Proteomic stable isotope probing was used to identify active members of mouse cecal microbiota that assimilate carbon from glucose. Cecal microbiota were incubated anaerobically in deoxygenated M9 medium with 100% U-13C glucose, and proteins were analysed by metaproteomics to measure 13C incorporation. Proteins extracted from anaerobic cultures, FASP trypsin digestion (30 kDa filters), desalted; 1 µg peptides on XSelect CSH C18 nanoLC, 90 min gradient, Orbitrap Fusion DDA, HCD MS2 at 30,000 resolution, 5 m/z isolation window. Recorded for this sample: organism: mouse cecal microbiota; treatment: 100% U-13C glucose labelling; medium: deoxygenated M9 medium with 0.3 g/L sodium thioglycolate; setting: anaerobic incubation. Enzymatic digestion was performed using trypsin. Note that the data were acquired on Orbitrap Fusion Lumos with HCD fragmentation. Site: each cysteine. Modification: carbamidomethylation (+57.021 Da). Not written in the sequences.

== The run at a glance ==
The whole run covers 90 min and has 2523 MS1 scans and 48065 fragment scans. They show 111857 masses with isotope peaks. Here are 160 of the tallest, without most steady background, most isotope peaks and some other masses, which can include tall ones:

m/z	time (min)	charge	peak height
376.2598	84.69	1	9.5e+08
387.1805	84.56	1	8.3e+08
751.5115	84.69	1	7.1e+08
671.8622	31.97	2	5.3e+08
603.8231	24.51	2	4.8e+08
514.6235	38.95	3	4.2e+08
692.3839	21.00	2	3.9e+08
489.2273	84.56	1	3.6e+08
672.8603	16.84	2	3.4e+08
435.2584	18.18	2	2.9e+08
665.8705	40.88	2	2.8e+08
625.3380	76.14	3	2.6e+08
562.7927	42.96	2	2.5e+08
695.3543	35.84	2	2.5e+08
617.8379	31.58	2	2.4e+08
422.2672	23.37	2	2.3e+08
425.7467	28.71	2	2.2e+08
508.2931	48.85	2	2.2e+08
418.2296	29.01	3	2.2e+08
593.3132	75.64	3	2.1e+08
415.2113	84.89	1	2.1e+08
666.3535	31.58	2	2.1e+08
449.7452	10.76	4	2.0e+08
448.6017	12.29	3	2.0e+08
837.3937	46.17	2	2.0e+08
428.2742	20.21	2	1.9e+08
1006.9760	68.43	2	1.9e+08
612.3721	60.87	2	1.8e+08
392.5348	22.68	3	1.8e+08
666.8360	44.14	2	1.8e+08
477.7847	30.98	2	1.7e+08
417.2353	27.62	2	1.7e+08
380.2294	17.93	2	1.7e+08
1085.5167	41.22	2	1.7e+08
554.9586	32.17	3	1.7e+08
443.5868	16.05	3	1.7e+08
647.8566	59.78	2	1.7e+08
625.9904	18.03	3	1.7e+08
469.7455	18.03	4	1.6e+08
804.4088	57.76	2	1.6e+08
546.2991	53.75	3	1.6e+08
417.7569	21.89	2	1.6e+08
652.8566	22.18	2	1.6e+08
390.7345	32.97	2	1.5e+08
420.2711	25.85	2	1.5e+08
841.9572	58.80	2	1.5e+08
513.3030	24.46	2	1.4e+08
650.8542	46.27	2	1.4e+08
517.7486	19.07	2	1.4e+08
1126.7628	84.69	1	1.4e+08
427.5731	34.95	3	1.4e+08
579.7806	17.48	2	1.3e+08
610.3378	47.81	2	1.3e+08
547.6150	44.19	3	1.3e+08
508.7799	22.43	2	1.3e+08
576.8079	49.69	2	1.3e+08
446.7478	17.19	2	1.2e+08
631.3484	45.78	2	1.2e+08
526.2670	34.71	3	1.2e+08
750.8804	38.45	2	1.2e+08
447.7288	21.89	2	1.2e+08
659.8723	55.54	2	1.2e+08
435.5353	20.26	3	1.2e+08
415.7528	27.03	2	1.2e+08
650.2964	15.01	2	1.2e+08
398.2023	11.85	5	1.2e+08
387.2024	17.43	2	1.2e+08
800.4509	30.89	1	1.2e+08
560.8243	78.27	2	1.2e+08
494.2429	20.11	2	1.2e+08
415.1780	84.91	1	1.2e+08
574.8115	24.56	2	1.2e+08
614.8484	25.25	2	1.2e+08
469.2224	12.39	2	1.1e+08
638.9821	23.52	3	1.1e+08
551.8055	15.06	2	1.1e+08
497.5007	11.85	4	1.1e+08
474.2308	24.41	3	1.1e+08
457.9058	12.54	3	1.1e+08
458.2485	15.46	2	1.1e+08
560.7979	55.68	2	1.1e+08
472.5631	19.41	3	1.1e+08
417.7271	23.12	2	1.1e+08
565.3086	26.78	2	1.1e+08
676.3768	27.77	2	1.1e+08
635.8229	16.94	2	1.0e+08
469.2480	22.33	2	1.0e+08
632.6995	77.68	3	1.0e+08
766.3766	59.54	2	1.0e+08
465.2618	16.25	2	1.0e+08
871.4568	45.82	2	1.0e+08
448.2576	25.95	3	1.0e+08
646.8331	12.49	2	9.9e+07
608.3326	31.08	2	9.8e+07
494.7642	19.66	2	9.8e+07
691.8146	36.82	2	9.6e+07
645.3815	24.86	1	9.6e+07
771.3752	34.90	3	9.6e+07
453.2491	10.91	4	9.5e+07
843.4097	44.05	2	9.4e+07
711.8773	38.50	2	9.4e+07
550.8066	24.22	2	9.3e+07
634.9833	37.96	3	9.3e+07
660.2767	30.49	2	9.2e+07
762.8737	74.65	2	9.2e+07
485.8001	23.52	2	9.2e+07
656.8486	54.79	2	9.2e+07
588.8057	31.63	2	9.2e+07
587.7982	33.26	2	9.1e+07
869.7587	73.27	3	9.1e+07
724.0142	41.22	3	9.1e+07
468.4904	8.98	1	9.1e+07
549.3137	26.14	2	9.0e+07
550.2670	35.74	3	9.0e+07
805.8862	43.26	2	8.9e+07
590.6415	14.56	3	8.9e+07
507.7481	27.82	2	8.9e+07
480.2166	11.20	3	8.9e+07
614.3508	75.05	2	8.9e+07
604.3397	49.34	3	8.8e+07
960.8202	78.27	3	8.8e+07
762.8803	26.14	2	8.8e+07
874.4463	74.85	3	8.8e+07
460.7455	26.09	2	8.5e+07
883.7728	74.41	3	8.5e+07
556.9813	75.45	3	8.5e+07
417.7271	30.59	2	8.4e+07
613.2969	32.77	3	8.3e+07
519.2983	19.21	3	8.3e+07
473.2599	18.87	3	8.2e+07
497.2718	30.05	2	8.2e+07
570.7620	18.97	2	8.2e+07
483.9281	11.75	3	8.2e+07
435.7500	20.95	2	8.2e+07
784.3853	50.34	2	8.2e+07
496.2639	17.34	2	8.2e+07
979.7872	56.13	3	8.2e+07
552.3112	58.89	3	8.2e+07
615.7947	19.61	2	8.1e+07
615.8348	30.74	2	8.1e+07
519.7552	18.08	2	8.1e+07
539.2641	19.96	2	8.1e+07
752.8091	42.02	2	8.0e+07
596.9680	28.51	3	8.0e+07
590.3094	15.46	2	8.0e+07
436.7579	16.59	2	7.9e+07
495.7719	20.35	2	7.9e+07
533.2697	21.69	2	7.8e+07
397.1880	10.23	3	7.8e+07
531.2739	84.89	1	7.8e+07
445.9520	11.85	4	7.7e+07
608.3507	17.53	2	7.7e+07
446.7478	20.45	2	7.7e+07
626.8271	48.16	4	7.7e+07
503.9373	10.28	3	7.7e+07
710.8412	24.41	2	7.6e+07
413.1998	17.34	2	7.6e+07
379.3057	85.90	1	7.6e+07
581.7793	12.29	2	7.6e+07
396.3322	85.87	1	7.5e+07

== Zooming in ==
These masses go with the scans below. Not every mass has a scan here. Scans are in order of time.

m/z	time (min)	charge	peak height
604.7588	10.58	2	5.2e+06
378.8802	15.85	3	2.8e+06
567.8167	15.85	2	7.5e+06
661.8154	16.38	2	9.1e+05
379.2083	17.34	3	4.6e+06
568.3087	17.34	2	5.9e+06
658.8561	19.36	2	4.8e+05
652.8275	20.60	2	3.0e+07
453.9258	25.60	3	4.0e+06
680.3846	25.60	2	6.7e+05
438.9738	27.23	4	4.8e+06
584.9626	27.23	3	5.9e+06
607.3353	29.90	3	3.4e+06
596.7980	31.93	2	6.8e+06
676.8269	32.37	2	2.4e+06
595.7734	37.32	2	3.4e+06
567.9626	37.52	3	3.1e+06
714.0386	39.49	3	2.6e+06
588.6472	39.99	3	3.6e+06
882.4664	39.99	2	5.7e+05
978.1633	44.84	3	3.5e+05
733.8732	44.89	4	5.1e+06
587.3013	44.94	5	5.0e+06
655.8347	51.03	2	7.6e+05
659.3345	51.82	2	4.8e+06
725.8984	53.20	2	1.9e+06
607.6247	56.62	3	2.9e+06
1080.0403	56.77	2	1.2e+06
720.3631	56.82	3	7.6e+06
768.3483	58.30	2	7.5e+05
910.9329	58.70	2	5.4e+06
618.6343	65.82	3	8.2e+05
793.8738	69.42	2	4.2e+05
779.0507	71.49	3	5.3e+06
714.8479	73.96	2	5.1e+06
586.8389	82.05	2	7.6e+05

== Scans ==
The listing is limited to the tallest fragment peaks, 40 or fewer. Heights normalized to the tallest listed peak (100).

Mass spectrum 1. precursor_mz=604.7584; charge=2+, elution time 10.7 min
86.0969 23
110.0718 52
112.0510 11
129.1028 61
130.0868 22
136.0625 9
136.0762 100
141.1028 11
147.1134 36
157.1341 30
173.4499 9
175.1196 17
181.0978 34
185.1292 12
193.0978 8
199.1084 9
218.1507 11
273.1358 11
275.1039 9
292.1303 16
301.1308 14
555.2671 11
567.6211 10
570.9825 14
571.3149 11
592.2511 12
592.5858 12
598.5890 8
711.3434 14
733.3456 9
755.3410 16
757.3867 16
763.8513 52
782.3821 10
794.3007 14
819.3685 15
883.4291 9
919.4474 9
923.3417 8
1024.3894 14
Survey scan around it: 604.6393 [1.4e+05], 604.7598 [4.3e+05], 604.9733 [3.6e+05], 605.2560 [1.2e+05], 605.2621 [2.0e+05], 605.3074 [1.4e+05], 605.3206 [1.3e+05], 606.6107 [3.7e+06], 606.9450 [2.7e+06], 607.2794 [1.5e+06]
Sequence: ALTECDGDEAK (high)
Fragment assignments: y1 147.1134, y2 218.1507, y7 794.3007, y8 923.3417, y9 1024.3894, b2 185.1292, y1-H2O 129.1028, y1-NH3 130.0868, a2 157.1341, imm. L/I 86.0969

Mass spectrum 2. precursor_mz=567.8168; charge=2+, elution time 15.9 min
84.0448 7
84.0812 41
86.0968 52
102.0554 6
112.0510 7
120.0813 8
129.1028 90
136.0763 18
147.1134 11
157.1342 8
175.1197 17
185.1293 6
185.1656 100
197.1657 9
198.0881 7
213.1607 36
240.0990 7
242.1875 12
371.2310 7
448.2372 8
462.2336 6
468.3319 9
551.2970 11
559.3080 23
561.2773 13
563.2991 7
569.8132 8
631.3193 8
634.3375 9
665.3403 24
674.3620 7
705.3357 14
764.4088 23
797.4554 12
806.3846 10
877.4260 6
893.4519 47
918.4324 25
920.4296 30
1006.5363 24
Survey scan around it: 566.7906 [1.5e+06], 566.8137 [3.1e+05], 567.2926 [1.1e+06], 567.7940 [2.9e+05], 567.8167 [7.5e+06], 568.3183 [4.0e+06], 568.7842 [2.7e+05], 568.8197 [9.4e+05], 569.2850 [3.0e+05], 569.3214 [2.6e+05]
Sequence: KLEVNGVGYR (high)
Fragment assignments: y1 175.1197, y5 551.2970, y6 665.3403, y7 764.4088, y8 893.4519, y9 1006.5363, b2 242.1875, b3 371.2310, b8 797.4554, precursor-NH3 2+ 559.3080, imm. E-H2O 84.0448, imm. K-NH3 84.0812, imm. L/I 86.0968, imm. E 102.0554, imm. Y 136.0763

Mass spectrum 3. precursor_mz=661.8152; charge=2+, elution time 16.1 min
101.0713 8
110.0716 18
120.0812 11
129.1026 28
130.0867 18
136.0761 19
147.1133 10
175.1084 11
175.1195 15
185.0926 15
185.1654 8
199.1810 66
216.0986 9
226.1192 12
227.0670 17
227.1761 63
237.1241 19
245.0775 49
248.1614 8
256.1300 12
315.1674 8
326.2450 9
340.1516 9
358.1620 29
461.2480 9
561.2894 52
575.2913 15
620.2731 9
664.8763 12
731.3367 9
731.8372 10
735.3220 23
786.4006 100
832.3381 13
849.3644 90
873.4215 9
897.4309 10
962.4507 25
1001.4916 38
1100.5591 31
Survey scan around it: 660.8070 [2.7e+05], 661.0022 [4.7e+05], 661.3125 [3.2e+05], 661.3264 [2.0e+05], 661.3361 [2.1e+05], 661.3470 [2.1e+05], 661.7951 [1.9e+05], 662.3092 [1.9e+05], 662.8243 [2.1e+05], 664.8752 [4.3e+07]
Sequence: none found
Part of the spectrum fits: EDLINCNANTR (2+, m/z 660.30): y1 175.1195, b2 245.0775, b3 358.1620, y4 461.2480, y5 575.2913, y6 735.3220, y7 849.3644, y8 962.4507

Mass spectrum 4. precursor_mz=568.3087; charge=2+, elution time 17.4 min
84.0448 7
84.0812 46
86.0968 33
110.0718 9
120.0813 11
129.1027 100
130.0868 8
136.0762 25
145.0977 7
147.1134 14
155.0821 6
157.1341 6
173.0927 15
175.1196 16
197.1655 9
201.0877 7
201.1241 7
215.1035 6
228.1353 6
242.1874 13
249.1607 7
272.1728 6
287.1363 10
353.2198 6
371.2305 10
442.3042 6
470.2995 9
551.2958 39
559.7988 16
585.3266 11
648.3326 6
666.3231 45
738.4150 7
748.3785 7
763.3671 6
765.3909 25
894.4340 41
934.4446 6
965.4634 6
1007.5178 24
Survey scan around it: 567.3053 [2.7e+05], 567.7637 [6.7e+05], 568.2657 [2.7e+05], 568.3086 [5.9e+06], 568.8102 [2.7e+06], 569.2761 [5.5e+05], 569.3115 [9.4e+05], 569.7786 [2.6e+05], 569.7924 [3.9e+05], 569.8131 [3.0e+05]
Relative to scan 2, this peptide measures about 0.98 Da heavier. The peaks in common include that scan's b2, b3, y1 and y5. Moved by the same mass: that scan's y6 to 666.3231, y7 to 765.3909, y8 to 894.4340, y9 to 1007.5178.
Sequence: KLEVN[Deamidated]GVGYR (high)
Fragment assignments: y1 175.1196, y5 551.2958, y6 666.3231, y7 765.3909, y8 894.4340, y9 1007.5178, b2 242.1874, b3 371.2305, b4 470.2995, b5 585.3266, b3-H2O 353.2198, a4 442.3042, precursor-NH3 2+ 559.7988, internal VN[Deamidated] 215.1035, imm. E-H2O 84.0448, imm. K-NH3 84.0812, imm. L/I 86.0968, imm. Y 136.0762

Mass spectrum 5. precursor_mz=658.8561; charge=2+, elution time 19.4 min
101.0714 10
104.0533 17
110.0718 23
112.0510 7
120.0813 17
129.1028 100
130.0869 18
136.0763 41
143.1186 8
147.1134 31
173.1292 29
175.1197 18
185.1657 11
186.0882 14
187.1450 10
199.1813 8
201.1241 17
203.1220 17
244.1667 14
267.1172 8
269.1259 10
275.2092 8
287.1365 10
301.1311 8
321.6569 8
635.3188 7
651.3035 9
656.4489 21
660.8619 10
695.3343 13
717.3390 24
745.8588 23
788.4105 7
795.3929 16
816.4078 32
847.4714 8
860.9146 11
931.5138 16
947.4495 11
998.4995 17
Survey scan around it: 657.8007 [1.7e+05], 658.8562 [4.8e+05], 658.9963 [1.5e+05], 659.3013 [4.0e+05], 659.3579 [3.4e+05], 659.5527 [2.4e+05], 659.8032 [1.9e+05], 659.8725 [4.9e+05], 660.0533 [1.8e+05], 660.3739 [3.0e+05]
Sequence: ANTVDDIAEIKK (fairly high)
Fragment assignments: y1 147.1134, y2 275.2092, y8 931.5138, b2 186.0882, b3 287.1365, y1-H2O 129.1028, y1-NH3 130.0869, b3-H2O 269.1259

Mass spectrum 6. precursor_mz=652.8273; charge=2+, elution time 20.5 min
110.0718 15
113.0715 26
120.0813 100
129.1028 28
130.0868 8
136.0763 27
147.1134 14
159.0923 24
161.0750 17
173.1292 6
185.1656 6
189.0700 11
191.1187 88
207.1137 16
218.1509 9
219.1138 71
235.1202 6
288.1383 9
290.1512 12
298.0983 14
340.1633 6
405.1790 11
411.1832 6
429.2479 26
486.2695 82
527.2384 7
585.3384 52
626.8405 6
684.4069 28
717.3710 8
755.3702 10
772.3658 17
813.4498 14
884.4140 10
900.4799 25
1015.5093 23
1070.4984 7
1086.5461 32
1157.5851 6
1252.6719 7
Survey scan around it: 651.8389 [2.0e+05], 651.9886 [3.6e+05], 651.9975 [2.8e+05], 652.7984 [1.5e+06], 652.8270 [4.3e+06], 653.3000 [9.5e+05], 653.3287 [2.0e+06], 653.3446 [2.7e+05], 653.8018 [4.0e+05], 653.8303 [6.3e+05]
Sequence: FAADSEVVGPNAK (medium)
Fragment assignments: y1 147.1134, y2 218.1509, y4 429.2479, y5 486.2695, y6 585.3384, y7 684.4069, y8 813.4498, y9 900.4799, y10 1015.5093, y11 1086.5461, y12 1157.5851, b2 219.1138, b3 290.1512, b4 405.1790, y1-H2O 129.1028, y1-NH3 130.0868, a2 191.1187, internal GPNA 340.1633, imm. F 120.0813

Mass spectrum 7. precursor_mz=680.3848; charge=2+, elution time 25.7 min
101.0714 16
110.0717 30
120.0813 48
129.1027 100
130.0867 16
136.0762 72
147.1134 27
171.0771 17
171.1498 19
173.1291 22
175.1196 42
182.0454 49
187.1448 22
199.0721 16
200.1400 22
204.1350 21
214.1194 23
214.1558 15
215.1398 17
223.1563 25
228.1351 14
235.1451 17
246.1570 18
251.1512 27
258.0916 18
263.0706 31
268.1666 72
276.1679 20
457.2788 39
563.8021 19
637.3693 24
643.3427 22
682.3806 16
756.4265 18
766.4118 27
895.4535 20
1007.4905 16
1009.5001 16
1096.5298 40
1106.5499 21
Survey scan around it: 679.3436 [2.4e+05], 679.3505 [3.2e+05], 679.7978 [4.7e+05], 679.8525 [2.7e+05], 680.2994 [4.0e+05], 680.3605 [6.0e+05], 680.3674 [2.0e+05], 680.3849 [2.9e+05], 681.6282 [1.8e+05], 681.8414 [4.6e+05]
Sequence: unassigned
Part of the spectrum fits: DM[Oxidation]SNEETFITR (2+, m/z 679.80): y1 175.1196, b2 263.0706, y2 276.1679, y5 637.3693, y6 766.4118, y7 895.4535, y8 1009.5001, y9 1096.5298

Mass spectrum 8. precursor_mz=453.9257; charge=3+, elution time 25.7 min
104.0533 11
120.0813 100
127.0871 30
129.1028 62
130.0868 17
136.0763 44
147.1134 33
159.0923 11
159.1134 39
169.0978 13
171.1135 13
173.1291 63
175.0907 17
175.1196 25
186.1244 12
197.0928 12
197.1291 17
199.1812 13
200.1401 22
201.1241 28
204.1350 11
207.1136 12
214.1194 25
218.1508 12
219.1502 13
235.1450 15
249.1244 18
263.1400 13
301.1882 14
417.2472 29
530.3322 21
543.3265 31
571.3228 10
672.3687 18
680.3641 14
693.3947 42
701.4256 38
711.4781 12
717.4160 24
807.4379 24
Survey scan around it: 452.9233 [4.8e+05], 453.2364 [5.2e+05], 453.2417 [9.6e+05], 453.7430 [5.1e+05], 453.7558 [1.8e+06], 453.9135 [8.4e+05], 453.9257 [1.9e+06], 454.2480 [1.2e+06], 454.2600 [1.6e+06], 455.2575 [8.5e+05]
Sequence: QISIFVENKPGK (fairly high)
Fragment assignments: y1 147.1134, y2 204.1350, y3 301.1882, y5 543.3265, y6 672.3687, y1-H2O 129.1028, y1-NH3 130.0868, y2-H2O 186.1244, b5-H2O 571.3228, imm. F 120.0813

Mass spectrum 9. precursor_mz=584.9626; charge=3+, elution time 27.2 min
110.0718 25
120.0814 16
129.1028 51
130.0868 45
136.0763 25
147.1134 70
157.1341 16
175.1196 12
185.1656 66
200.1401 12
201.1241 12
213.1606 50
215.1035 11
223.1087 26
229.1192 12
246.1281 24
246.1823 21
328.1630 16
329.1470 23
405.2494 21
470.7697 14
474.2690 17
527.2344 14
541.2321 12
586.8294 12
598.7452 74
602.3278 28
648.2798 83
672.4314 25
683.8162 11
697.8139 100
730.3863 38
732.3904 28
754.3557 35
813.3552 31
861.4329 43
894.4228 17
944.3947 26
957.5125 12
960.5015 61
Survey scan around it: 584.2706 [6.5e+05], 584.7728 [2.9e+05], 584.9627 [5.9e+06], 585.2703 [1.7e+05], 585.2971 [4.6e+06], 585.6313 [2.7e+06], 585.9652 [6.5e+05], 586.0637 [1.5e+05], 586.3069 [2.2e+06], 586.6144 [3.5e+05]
Sequence: SYNRYEMHDVVLVK (high)
Fragment assignments: y1 147.1134, y2 246.1823, y6 672.4314, y7 2+ 405.2494, y8 2+ 470.7697, b6 813.3552, b7 944.3947, b8 2+ 541.2321, b9 2+ 598.7452, b10 2+ 648.2798, b11 2+ 697.8139, b12 2+ 754.3557, y1-H2O 129.1028, y1-NH3 130.0868, a2 223.1087, internal VL-CO 185.1656, internal VL 213.1606, internal DV 215.1035, imm. H 110.0718, imm. Y 136.0763

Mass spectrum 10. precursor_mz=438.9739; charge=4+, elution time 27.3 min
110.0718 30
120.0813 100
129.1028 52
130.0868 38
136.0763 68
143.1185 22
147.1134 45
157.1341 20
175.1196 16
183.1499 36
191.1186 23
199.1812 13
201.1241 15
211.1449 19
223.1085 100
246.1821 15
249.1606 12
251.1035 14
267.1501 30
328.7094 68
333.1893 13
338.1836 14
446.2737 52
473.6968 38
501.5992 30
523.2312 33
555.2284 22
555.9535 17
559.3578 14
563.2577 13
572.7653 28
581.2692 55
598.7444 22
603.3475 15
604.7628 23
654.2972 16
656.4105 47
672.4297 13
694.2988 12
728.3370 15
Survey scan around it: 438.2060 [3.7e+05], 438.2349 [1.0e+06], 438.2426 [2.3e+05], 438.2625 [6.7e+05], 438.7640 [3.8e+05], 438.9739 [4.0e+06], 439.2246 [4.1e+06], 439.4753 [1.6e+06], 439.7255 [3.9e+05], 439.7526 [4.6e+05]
Same neutral mass as scan 9, at another charge and at about the same time. Shared peaks include that scan's b9 2+, y1, y2 and y6.
Sequence: SYNRYEMHDVVLVK (fairly high)
Fragment assignments: y1 147.1134, y2 246.1821, y6 672.4297, y12 3+ 501.5992, y13 3+ 555.9535, b2 251.1035, b9 2+ 598.7444, y1-H2O 129.1028, y1-NH3 130.0868, a2 223.1085, internal NRYE 563.2577, imm. H 110.0718, imm. Y 136.0763

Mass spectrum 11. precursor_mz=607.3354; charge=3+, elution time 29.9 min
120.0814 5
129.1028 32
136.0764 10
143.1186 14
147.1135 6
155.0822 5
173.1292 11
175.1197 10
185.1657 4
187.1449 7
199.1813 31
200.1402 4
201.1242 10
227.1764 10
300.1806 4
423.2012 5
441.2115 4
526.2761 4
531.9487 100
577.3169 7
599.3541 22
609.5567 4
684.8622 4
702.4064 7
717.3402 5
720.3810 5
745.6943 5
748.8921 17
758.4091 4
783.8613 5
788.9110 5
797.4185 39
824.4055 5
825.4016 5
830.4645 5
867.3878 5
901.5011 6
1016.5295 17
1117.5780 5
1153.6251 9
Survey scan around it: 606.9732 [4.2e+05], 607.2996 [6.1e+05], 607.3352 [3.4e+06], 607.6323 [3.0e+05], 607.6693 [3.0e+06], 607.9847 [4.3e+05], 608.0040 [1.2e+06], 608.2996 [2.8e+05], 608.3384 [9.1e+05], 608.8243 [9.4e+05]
Sequence: LIPGANTPEAEKPVLDR (fairly high)
Fragment assignments: y1 175.1197, y5 599.3541, y5 2+ 300.1806, y10 1153.6251, y10 2+ 577.3169, y12 2+ 684.8622, y13 2+ 720.3810, y14 2+ 748.8921, y15 2+ 797.4185, y15 3+ 531.9487, b2 227.1764, y15-NH3 2+ 788.9110, a2 199.1813, internal PGANT 441.2115

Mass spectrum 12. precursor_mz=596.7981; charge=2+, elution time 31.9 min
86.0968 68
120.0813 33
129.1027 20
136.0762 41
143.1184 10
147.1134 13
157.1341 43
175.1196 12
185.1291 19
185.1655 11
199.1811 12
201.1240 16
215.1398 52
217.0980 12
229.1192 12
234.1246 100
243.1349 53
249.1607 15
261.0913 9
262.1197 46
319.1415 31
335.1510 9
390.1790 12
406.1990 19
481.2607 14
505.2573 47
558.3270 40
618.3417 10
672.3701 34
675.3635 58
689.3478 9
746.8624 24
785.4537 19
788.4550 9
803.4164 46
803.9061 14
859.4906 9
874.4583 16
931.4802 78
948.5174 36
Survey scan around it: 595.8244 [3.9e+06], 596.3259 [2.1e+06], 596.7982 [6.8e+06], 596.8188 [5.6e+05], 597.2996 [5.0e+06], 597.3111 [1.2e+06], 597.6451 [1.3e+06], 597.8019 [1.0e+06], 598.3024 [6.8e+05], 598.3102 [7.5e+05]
Sequence: NFGAQGIGLCR (high)
Fragment assignments: y1 175.1196, y2 335.1510, y4 505.2573, y5 618.3417, y6 675.3635, y7 803.4164, y8 874.4583, y9 931.4802, b2 262.1197, b3 319.1415, b4 390.1790, a2 234.1246, imm. L/I 86.0968, imm. F 120.0813
Probably mixed in: LEYLNPAGSVK (2+, m/z 595.82): y1 147.1134, b2 243.1349, b3 406.1990, y6 558.3270, y7 672.3701, y8 785.4537, y9 948.5174

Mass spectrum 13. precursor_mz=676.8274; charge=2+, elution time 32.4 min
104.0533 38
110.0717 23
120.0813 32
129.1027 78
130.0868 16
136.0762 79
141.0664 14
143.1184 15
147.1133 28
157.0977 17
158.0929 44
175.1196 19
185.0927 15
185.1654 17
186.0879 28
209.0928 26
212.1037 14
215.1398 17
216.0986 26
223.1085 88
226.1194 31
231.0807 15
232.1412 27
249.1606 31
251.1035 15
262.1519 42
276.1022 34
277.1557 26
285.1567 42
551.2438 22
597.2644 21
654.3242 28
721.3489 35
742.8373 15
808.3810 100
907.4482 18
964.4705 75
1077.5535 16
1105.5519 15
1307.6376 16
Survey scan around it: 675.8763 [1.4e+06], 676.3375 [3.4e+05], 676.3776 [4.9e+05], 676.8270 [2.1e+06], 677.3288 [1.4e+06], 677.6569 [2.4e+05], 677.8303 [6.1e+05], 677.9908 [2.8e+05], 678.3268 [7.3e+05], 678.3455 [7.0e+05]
Sequence: SGMLGVSGISSDSR (high)
Fragment assignments: y1 175.1196, y2 262.1519, y5 551.2438, y7 721.3489, y8 808.3810, y9 907.4482, y10 964.4705, y11 1077.5535, b3 276.1022, y1-NH3 158.0929, imm. M 104.0533

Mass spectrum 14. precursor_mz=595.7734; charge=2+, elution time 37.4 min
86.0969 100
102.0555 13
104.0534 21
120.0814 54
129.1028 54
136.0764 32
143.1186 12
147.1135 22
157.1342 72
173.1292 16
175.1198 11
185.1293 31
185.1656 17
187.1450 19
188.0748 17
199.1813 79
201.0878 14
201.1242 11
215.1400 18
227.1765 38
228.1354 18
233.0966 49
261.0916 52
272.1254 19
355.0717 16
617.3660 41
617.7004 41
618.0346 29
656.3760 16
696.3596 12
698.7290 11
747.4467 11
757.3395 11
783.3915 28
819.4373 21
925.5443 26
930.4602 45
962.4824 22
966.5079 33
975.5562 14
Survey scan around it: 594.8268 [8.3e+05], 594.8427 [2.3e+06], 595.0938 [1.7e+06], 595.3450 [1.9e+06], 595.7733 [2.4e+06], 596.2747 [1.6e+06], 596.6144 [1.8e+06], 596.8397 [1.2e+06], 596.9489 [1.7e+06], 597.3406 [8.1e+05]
Sequence: MEFSVADTYK (fairly high)
Fragment assignments: y1 147.1135, y6 696.3596, y7 783.3915, y8 930.4602, b2 261.0916, y1-H2O 129.1028, a2 233.0966, imm. E 102.0555, imm. M 104.0534, imm. F 120.0814, imm. Y 136.0764

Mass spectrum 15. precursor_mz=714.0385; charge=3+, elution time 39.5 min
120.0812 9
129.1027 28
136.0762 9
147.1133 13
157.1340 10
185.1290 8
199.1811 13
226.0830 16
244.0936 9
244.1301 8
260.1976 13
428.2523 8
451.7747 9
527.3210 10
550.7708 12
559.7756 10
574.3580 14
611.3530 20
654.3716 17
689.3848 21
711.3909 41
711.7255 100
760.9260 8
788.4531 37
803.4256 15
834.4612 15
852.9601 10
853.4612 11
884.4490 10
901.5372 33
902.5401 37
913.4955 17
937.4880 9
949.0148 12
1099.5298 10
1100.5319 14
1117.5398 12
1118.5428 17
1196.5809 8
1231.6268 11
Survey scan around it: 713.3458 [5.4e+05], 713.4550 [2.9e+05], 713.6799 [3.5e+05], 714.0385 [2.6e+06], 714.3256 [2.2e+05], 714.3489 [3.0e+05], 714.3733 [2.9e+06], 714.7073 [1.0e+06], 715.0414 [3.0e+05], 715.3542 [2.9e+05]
Sequence: ENAGTFNVPVKVTGDPNGPVK (fairly high)
Fragment assignments: y1 147.1133, y6 611.3530, y9 884.4490, y13 2+ 654.3716, y15 2+ 760.9260, y16 2+ 834.4612, y18 2+ 913.4955, y19 2+ 949.0148, b2 244.0936, y1-H2O 129.1027, b2-H2O 226.0830, imm. F 120.0812

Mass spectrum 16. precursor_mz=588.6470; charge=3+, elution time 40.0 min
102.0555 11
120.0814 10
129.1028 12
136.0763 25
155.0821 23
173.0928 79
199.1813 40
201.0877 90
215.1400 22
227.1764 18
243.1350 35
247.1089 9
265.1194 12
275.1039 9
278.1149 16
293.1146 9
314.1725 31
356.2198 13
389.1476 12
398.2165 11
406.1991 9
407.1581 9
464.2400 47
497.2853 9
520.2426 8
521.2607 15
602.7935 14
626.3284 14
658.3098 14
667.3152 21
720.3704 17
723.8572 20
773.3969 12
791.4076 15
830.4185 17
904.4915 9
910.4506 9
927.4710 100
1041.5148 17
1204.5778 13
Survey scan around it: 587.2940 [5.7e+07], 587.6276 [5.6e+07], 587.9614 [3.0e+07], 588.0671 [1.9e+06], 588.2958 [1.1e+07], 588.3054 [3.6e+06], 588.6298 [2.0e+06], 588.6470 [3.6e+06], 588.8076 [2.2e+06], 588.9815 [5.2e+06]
Sequence: TNNAALAQILNKDYSK (low)
Fragment assignments: y1-H2O 129.1028, imm. Y 136.0763
Probably mixed in: AEIIEYNPGFEVNHK (3+, m/z 587.29): b2 201.0877, b3 314.1725, y3 398.2165, y4 497.2853, y5 626.3284, y6 773.3969, y7 830.4185, y8 927.4710, y9 1041.5148, y10 1204.5778

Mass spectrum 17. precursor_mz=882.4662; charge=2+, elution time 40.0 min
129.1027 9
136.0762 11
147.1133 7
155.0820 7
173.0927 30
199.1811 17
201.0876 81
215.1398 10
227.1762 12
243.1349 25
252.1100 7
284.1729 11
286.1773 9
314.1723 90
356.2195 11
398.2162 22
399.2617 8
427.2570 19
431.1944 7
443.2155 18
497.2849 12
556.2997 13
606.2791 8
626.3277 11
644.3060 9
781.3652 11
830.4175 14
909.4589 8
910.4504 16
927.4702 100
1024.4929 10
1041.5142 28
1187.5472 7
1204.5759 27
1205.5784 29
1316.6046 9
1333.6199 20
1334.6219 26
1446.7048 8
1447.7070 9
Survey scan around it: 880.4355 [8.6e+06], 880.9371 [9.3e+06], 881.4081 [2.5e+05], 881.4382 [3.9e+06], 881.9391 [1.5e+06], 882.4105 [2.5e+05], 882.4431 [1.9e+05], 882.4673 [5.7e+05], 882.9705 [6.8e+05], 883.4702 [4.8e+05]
Sequence: TNNAALAQILNKDYSK (low)
Fragment assignments: y1 147.1133, y1-H2O 129.1027, imm. Y 136.0762

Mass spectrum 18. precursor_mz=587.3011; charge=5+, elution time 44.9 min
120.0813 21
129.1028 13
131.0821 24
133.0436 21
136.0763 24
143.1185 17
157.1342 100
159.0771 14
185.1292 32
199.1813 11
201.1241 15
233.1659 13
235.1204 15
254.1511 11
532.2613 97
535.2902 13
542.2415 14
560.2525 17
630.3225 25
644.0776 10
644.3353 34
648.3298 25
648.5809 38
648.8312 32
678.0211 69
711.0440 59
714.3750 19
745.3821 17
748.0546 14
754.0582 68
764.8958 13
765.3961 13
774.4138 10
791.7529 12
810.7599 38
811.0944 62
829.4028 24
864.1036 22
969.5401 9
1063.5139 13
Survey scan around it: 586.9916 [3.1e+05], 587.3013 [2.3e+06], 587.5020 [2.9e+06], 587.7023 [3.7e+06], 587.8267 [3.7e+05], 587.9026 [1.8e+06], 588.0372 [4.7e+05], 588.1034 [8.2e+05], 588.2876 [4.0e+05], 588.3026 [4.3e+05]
Sequence: ALSACGLEVTSIRDVTPVPHN[Deamidated]GCRPPK (fairly high)
Fragment assignments: y6 714.3750, y7 829.4028, y9 1063.5139, y9 2+ 532.2613, y11 2+ 630.3225, y17 3+ 644.3353, y18 3+ 678.0211, y19 3+ 711.0440, y20 3+ 754.0582, y21 3+ 791.7529, y22 3+ 810.7599, y23 3+ 864.1036, b2 185.1292, b6 560.2525, y1-H2O 129.1028, b3-H2O 254.1511, b6-H2O 542.2415, a2 157.1342, internal SA-CO 131.0821, internal SA 159.0771, internal LS 201.1241, internal PH 235.1204, imm. C(cam) 133.0436, y22 3+ 13C 811.0944

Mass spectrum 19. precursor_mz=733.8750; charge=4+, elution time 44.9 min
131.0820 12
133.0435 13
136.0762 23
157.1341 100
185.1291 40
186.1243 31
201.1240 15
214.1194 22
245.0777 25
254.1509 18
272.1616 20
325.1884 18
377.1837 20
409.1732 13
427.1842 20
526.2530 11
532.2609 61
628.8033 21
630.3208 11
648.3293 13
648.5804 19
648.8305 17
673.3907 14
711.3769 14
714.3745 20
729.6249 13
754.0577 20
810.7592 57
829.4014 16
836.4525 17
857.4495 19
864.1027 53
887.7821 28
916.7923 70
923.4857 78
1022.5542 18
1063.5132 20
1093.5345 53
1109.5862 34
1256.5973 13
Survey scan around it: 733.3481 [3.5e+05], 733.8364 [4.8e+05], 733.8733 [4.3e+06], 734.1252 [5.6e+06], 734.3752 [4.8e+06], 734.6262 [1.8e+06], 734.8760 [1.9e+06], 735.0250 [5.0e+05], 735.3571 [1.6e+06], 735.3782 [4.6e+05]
Same neutral mass as scan 18, in a different charge state and at about the same time. Recurring here: that scan's y6, y7, y9, y9 2+, y11 2+, y20 3+, y22 3+ and y23 3+.
Sequence: ALSACGLEVTSIRDVTPVPHN[Deamidated]GCRPPK (fairly high)
Fragment assignments: y6 714.3745, y7 829.4014, y9 1063.5132, y9 2+ 532.2609, y11 2+ 630.3208, y20 3+ 754.0577, y22 3+ 810.7592, y23 3+ 864.1027, y24 3+ 887.7821, y25 3+ 916.7923, b2 185.1291, b3 272.1616, b3-H2O 254.1509, b4-H2O 325.1884, a2 157.1341, precursor-NH3 4+ 729.6249, internal LS 201.1240, imm. C(cam) 133.0435

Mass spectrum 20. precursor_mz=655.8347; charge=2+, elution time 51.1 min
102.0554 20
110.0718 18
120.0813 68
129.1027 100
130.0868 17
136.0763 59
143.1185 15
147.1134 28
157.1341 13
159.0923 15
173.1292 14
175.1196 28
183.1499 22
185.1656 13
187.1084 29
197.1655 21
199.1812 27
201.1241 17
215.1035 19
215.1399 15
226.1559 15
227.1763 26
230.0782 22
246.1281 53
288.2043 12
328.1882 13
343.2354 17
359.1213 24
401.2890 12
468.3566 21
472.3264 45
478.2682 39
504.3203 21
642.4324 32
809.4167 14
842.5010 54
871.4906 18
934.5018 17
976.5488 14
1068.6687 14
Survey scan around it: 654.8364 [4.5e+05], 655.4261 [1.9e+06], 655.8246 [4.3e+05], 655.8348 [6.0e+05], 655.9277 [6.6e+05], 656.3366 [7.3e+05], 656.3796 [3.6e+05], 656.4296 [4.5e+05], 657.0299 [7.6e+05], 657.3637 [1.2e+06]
Sequence: NDEIVYVPFSK (fairly high)
Fragment assignments: y1 147.1134, y4 478.2682, b2 230.0782, b3 359.1213, y1-H2O 129.1027, y1-NH3 130.0868, imm. E 102.0554, imm. F 120.0813, imm. Y 136.0763

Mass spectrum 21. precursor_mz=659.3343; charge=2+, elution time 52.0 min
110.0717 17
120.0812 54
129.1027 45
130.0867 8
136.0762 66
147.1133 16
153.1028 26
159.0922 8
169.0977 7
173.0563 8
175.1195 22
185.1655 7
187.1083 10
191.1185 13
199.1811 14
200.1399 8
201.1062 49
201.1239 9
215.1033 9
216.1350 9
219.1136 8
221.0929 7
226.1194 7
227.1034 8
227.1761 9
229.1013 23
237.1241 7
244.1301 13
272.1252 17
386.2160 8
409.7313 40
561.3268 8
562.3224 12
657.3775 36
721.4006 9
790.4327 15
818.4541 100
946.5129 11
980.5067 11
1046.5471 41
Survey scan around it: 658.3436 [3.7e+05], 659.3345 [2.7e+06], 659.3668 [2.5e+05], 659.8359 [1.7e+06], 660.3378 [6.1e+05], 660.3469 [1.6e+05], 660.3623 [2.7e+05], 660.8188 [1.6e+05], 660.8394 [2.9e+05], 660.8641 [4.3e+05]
Sequence: none found

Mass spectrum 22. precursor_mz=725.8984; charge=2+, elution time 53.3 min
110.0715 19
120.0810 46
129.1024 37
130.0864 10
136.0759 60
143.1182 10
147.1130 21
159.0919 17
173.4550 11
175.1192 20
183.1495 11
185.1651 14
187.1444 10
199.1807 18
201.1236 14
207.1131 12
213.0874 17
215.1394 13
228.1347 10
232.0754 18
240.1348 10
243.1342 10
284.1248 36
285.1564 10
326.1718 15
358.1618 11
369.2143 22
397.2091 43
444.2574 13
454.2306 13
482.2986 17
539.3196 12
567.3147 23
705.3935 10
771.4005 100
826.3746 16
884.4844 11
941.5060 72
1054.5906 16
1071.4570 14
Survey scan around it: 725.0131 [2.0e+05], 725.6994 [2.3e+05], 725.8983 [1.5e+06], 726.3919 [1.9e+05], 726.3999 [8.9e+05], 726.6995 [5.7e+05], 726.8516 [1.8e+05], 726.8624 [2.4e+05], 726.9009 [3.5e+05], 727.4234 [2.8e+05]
Sequence: LPDAIGIPEEQLR (high)
Fragment assignments: y1 175.1192, y6 771.4005, y7 884.4844, y8 941.5060, y9 1054.5906, b3 326.1718, b4 397.2091, b6 567.3147, a2 183.1495, a4 369.2143, a6 539.3196, internal PDA 284.1248, internal PDAIG 454.2306

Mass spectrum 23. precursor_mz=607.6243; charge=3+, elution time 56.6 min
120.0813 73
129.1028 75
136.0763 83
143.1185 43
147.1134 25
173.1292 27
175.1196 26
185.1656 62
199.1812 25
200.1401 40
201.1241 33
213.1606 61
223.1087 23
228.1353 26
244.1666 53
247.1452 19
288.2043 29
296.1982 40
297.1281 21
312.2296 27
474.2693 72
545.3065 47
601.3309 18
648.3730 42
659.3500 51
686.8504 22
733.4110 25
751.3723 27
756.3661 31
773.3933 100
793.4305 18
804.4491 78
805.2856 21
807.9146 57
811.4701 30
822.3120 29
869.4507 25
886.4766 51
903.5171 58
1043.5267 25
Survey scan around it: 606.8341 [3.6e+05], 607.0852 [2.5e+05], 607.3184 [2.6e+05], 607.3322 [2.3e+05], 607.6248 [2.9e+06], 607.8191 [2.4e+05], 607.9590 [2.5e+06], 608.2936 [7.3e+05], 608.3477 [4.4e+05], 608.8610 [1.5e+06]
Sequence: FDDNACVLLNNAGEIR (medium); FDDNACVLLNNAGELR (very low)
Fragment assignments, taking the likeliest candidate: y1 175.1196, y2 288.2043, y4 474.2693, y5 545.3065, y6 659.3500, y7 773.3933, y8 886.4766, b7 822.3120, y7-NH3 756.3661, y8-NH3 869.4507, b7-NH3 805.2856, imm. F 120.0813

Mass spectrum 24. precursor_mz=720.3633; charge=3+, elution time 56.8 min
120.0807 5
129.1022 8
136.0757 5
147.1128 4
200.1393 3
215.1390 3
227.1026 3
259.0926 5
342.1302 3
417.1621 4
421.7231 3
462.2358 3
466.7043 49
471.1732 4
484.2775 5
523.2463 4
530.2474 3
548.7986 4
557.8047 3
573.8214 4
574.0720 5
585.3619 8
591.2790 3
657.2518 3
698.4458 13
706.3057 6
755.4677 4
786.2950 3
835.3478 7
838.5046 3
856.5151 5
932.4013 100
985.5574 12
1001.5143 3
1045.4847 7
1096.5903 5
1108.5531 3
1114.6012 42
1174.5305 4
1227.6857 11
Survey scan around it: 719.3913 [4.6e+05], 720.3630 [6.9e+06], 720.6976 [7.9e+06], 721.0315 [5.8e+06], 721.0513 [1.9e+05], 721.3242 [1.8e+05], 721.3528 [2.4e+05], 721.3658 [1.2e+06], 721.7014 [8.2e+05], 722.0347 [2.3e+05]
Sequence: KLTEIIGTEELPEDEWEK (high)
Fragment assignments: y1 147.1128, y3 462.2358, y4 591.2790, y5 706.3057, y6 835.3478, y7 932.4013, y7 2+ 466.7043, y8 1045.4847, y8 2+ 523.2463, y9 1174.5305, b5 585.3619, b6 698.4458, b7 755.4677, b8 856.5151, b9 985.5574, b10 1114.6012, b10 2+ 557.8047, b11 1227.6857, y1-H2O 129.1022, b8-H2O 838.5046, b9-H2O 2+ 484.2775, b10-H2O 1096.5903, b10-H2O 2+ 548.7986, internal LT 215.1390, internal PE 227.1026, internal EE 259.0926, internal PED 342.1302, internal GTEE 417.1621, internal PEDE 471.1732, internal PEDEW 657.2518, internal PEDEWE 786.2950

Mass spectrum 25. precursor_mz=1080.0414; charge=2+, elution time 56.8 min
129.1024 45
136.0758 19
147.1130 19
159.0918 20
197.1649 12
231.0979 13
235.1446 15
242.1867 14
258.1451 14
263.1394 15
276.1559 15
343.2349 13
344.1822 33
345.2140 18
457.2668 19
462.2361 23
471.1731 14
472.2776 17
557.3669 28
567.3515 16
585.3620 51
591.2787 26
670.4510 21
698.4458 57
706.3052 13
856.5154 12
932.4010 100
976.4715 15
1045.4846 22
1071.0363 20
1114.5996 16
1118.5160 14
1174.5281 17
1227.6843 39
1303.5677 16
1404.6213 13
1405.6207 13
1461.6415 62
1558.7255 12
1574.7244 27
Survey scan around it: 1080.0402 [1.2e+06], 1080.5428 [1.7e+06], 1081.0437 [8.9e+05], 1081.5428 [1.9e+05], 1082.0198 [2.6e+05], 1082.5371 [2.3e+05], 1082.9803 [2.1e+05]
Same neutral mass as scan 24, in a different charge state and at about the same time. Recurring here: that scan's b11, y1, y3, y4, y5, y7, y8 and y9.
Sequence: KLTEIIGTEELPEDEWEK (high)
Fragment assignments: y1 147.1130, y2 276.1559, y3 462.2361, y4 591.2787, y5 706.3052, y7 932.4010, y8 1045.4846, y9 1174.5281, y10 1303.5677, y11 1404.6213, y12 1461.6415, y13 1574.7244, b2 242.1867, b3 343.2349, b4 472.2776, b5 585.3620, b6 698.4458, b8 856.5154, b10 1114.5996, b11 1227.6843, y1-H2O 129.1024, y2-H2O 258.1451, b5-H2O 567.3515, a5 557.3669, a6 670.4510, precursor-H2O 2+ 1071.0363, internal TE 231.0979, internal LTE 344.1822, internal LTEI 457.2668, internal PEDE 471.1731, imm. W 159.0918, y11 13C 1405.6207

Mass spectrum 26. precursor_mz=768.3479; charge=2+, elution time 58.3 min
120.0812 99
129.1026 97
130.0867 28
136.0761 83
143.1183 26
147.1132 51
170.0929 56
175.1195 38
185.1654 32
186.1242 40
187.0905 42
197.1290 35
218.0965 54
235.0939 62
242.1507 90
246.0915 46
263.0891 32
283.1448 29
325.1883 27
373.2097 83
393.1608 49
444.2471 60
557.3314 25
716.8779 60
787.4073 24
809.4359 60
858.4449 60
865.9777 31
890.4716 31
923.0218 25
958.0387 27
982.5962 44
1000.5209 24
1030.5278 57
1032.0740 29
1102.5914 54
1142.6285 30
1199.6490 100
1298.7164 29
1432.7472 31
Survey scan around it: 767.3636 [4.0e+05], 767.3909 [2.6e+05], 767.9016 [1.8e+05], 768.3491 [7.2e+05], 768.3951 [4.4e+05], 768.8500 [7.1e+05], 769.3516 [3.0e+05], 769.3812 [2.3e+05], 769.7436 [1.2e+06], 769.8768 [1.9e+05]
Sequence: MMENPEQLVEGMK (fairly high)
Fragment assignments: y1 147.1132, y9 1030.5278, b2 263.0891, y1-H2O 129.1026, y1-NH3 130.0867, y7-NH3 787.4073, a2 235.0939

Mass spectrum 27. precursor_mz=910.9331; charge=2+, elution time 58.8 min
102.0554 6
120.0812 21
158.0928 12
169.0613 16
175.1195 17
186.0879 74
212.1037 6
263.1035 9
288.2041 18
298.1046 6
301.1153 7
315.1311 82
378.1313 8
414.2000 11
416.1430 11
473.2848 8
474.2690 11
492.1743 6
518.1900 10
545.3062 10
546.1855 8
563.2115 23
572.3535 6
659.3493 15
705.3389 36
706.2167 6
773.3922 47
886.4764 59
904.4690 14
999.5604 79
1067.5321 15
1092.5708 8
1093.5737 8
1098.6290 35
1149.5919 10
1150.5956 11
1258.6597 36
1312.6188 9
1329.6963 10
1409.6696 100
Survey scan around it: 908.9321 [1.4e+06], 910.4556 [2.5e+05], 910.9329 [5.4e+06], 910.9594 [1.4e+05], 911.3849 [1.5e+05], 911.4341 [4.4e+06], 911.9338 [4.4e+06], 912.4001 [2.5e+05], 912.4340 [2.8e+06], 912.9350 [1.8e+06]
Sequence: FDDNACVLLNNAGEIR (medium); FDDNACVLLNNAGELR (very low)
Fragment assignments, taking the likeliest candidate: y1 175.1195, y2 288.2041, y4 474.2690, y5 545.3062, y6 659.3493, y7 773.3922, y8 886.4764, y9 999.5604, y10 1098.6290, y11 1258.6597, y12 1329.6963, b2 263.1035, b3 378.1313, b4 492.1743, b5 563.2115, y1-NH3 158.0928, b5-NH3 546.1855, b6-NH3 706.2167, internal NA 186.0879, internal DNA 301.1153, internal DDNA 416.1430, imm. E 102.0554, imm. F 120.0812

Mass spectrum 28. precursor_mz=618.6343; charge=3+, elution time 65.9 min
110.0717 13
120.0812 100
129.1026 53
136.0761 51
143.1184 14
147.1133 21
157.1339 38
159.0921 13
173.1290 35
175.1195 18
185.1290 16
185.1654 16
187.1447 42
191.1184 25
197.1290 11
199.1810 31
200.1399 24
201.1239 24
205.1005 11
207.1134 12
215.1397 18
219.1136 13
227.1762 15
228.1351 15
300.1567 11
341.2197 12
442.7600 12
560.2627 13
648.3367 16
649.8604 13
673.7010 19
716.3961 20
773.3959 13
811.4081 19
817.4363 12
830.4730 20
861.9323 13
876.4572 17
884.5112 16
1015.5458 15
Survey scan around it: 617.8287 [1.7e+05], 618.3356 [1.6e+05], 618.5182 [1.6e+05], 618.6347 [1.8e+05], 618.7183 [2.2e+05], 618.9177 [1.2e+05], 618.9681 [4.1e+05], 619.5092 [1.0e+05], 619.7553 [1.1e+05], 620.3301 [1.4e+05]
Sequence: MTFQEDINKAVECLR (low)
Fragment assignments: y1 175.1195, y13 2+ 811.4081, y14 2+ 861.9323, a2 205.1005, imm. F 120.0812

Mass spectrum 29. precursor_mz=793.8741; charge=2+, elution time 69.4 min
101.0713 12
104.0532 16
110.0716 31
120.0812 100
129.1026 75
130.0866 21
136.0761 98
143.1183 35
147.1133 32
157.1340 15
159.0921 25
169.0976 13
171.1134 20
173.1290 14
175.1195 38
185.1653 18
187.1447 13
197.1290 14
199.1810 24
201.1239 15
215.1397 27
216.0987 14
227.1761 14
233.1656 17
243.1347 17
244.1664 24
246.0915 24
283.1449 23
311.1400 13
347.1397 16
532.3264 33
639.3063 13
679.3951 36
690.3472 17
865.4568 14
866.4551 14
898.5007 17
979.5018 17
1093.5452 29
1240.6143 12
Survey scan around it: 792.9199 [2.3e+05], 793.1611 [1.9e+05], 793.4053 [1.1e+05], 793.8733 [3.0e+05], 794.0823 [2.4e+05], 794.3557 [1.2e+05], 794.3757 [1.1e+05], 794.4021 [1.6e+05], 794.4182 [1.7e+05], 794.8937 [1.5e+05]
Sequence: MNTFNNADFPLFR (high)
Fragment assignments: y1 175.1195, y4 532.3264, y5 679.3951, y7 865.4568, y8 979.5018, y9 1093.5452, y10 1240.6143, b2 246.0915, b3 347.1397, imm. M 104.0532, imm. F 120.0812, y7 13C 866.4551

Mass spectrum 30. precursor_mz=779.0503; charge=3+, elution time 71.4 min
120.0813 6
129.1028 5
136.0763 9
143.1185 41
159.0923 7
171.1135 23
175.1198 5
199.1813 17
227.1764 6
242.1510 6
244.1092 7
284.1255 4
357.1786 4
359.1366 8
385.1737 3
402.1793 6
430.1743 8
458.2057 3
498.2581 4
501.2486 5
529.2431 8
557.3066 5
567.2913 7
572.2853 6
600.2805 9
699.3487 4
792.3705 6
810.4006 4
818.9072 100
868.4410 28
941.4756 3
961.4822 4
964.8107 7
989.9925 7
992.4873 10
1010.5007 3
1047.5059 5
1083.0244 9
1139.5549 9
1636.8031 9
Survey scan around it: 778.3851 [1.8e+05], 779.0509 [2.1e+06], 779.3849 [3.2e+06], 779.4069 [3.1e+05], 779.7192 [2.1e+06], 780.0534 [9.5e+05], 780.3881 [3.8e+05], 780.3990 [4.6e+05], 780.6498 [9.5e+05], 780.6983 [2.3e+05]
Sequence: AVADGWVPGETLFSIEEACKR (high)
Fragment assignments: y1 175.1198, y6 792.3705, y8 992.4873, y9 1139.5549, y14 1636.8031, y14 2+ 818.9072, y15 2+ 868.4410, y16 2+ 961.4822, y17 2+ 989.9925, y18 2+ 1047.5059, y19 2+ 1083.0244, b2 171.1135, b3 242.1510, b4 357.1786, b6 600.2805, b7 699.3487, y14-NH3 2+ 810.4006, a2 143.1185, a6 572.2853, internal GW 244.1092, internal PGE 284.1255, internal DGW 359.1366, internal PGET 385.1737, internal ADGW 430.1743, internal DGWV 458.2057, internal PGETL 498.2581, imm. F 120.0813, imm. W 159.0923

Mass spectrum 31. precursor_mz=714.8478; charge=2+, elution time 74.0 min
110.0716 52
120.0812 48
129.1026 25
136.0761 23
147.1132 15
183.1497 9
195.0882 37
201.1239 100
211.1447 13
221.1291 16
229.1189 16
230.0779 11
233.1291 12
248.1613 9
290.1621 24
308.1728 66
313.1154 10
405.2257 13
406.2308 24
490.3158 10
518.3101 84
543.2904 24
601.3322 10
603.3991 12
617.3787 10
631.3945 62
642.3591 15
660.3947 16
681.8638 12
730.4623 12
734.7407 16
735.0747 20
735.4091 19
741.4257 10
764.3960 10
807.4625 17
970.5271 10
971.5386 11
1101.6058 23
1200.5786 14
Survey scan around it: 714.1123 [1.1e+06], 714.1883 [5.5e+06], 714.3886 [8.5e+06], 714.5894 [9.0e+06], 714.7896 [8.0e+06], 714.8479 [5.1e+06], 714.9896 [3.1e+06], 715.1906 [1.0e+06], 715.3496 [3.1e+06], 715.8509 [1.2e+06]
Sequence: DIDN[Deamidated]YFGLETLK (fairly high)
Fragment assignments: y1 147.1132, y6 660.3947, y7 807.4625, y8 970.5271, y10 1200.5786, b2 229.1189, y1-H2O 129.1026, a2 201.1239, imm. F 120.0812, imm. Y 136.0761, y8 13C 971.5386

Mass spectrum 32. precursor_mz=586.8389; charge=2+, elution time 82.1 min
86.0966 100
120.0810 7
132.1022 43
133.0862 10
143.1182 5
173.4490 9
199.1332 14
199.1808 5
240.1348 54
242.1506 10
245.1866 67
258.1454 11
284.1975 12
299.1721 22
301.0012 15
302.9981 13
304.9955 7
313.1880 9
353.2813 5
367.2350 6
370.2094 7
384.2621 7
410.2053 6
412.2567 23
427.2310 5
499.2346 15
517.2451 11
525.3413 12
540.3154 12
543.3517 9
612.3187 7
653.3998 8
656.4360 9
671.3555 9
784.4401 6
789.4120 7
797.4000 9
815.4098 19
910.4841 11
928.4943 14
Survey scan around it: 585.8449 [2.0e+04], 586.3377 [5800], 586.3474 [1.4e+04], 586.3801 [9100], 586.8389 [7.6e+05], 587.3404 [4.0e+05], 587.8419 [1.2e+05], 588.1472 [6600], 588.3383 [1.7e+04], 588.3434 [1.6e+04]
Sequence: GSLMGAIQGLLL (high)
Fragment assignments: y1 132.1022, y2 245.1866, y5 543.3517, y6 656.4360, b3 258.1454, b6 517.2451, b9 815.4098, b10 928.4943, b3-H2O 240.1348, b6-H2O 499.2346, b7-H2O 612.3187, b9-H2O 797.4000, b10-H2O 910.4841, internal IQ 242.1506, internal GLL 284.1975, internal IQG 299.1721, internal AIQ 313.1880, internal GAIQ 370.2094, internal IQGL 412.2567, imm. L/I 86.0966

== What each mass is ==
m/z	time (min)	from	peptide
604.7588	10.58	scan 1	ALTECDGDEAK
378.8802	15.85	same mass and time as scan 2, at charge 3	KLEVNGVGYR
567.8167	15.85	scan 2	KLEVNGVGYR
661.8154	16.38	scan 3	unknown
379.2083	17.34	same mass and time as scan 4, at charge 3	KLEVN[Deamidated]GVGYR
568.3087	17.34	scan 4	KLEVN[Deamidated]GVGYR
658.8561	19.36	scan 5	ANTVDDIAEIKK
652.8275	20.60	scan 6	FAADSEVVGPNAK (uncertain)
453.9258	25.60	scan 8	QISIFVENKPGK
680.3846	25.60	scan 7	unknown
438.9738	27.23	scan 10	SYNRYEMHDVVLVK
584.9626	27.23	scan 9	SYNRYEMHDVVLVK
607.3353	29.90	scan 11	LIPGANTPEAEKPVLDR
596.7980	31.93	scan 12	NFGAQGIGLCR
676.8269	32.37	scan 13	SGMLGVSGISSDSR
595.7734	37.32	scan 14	MEFSVADTYK
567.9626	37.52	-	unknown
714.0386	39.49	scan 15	ENAGTFNVPVKVTGDPNGPVK
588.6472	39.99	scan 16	TNNAALAQILNKDYSK (uncertain)
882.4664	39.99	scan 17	TNNAALAQILNKDYSK (uncertain)
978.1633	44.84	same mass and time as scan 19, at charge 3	ALSACGLEVTSIRDVTPVPHN[Deamidated]GCRPPK
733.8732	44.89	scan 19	ALSACGLEVTSIRDVTPVPHN[Deamidated]GCRPPK
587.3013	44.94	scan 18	ALSACGLEVTSIRDVTPVPHN[Deamidated]GCRPPK
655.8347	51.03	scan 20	NDEIVYVPFSK
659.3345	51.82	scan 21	unknown
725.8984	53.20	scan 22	LPDAIGIPEEQLR
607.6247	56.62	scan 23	FDDNACVLLNNAGEIR (I or L uncertain)
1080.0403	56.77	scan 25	KLTEIIGTEELPEDEWEK
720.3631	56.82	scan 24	KLTEIIGTEELPEDEWEK
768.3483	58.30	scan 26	MMENPEQLVEGMK
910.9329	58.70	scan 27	FDDNACVLLNNAGEIR (I or L uncertain)
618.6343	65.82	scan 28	MTFQEDINKAVECLR (uncertain)
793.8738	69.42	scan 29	MNTFNNADFPLFR
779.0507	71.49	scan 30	AVADGWVPGETLFSIEEACKR
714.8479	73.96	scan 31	DIDN[Deamidated]YFGLETLK
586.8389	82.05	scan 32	GSLMGAIQGLLL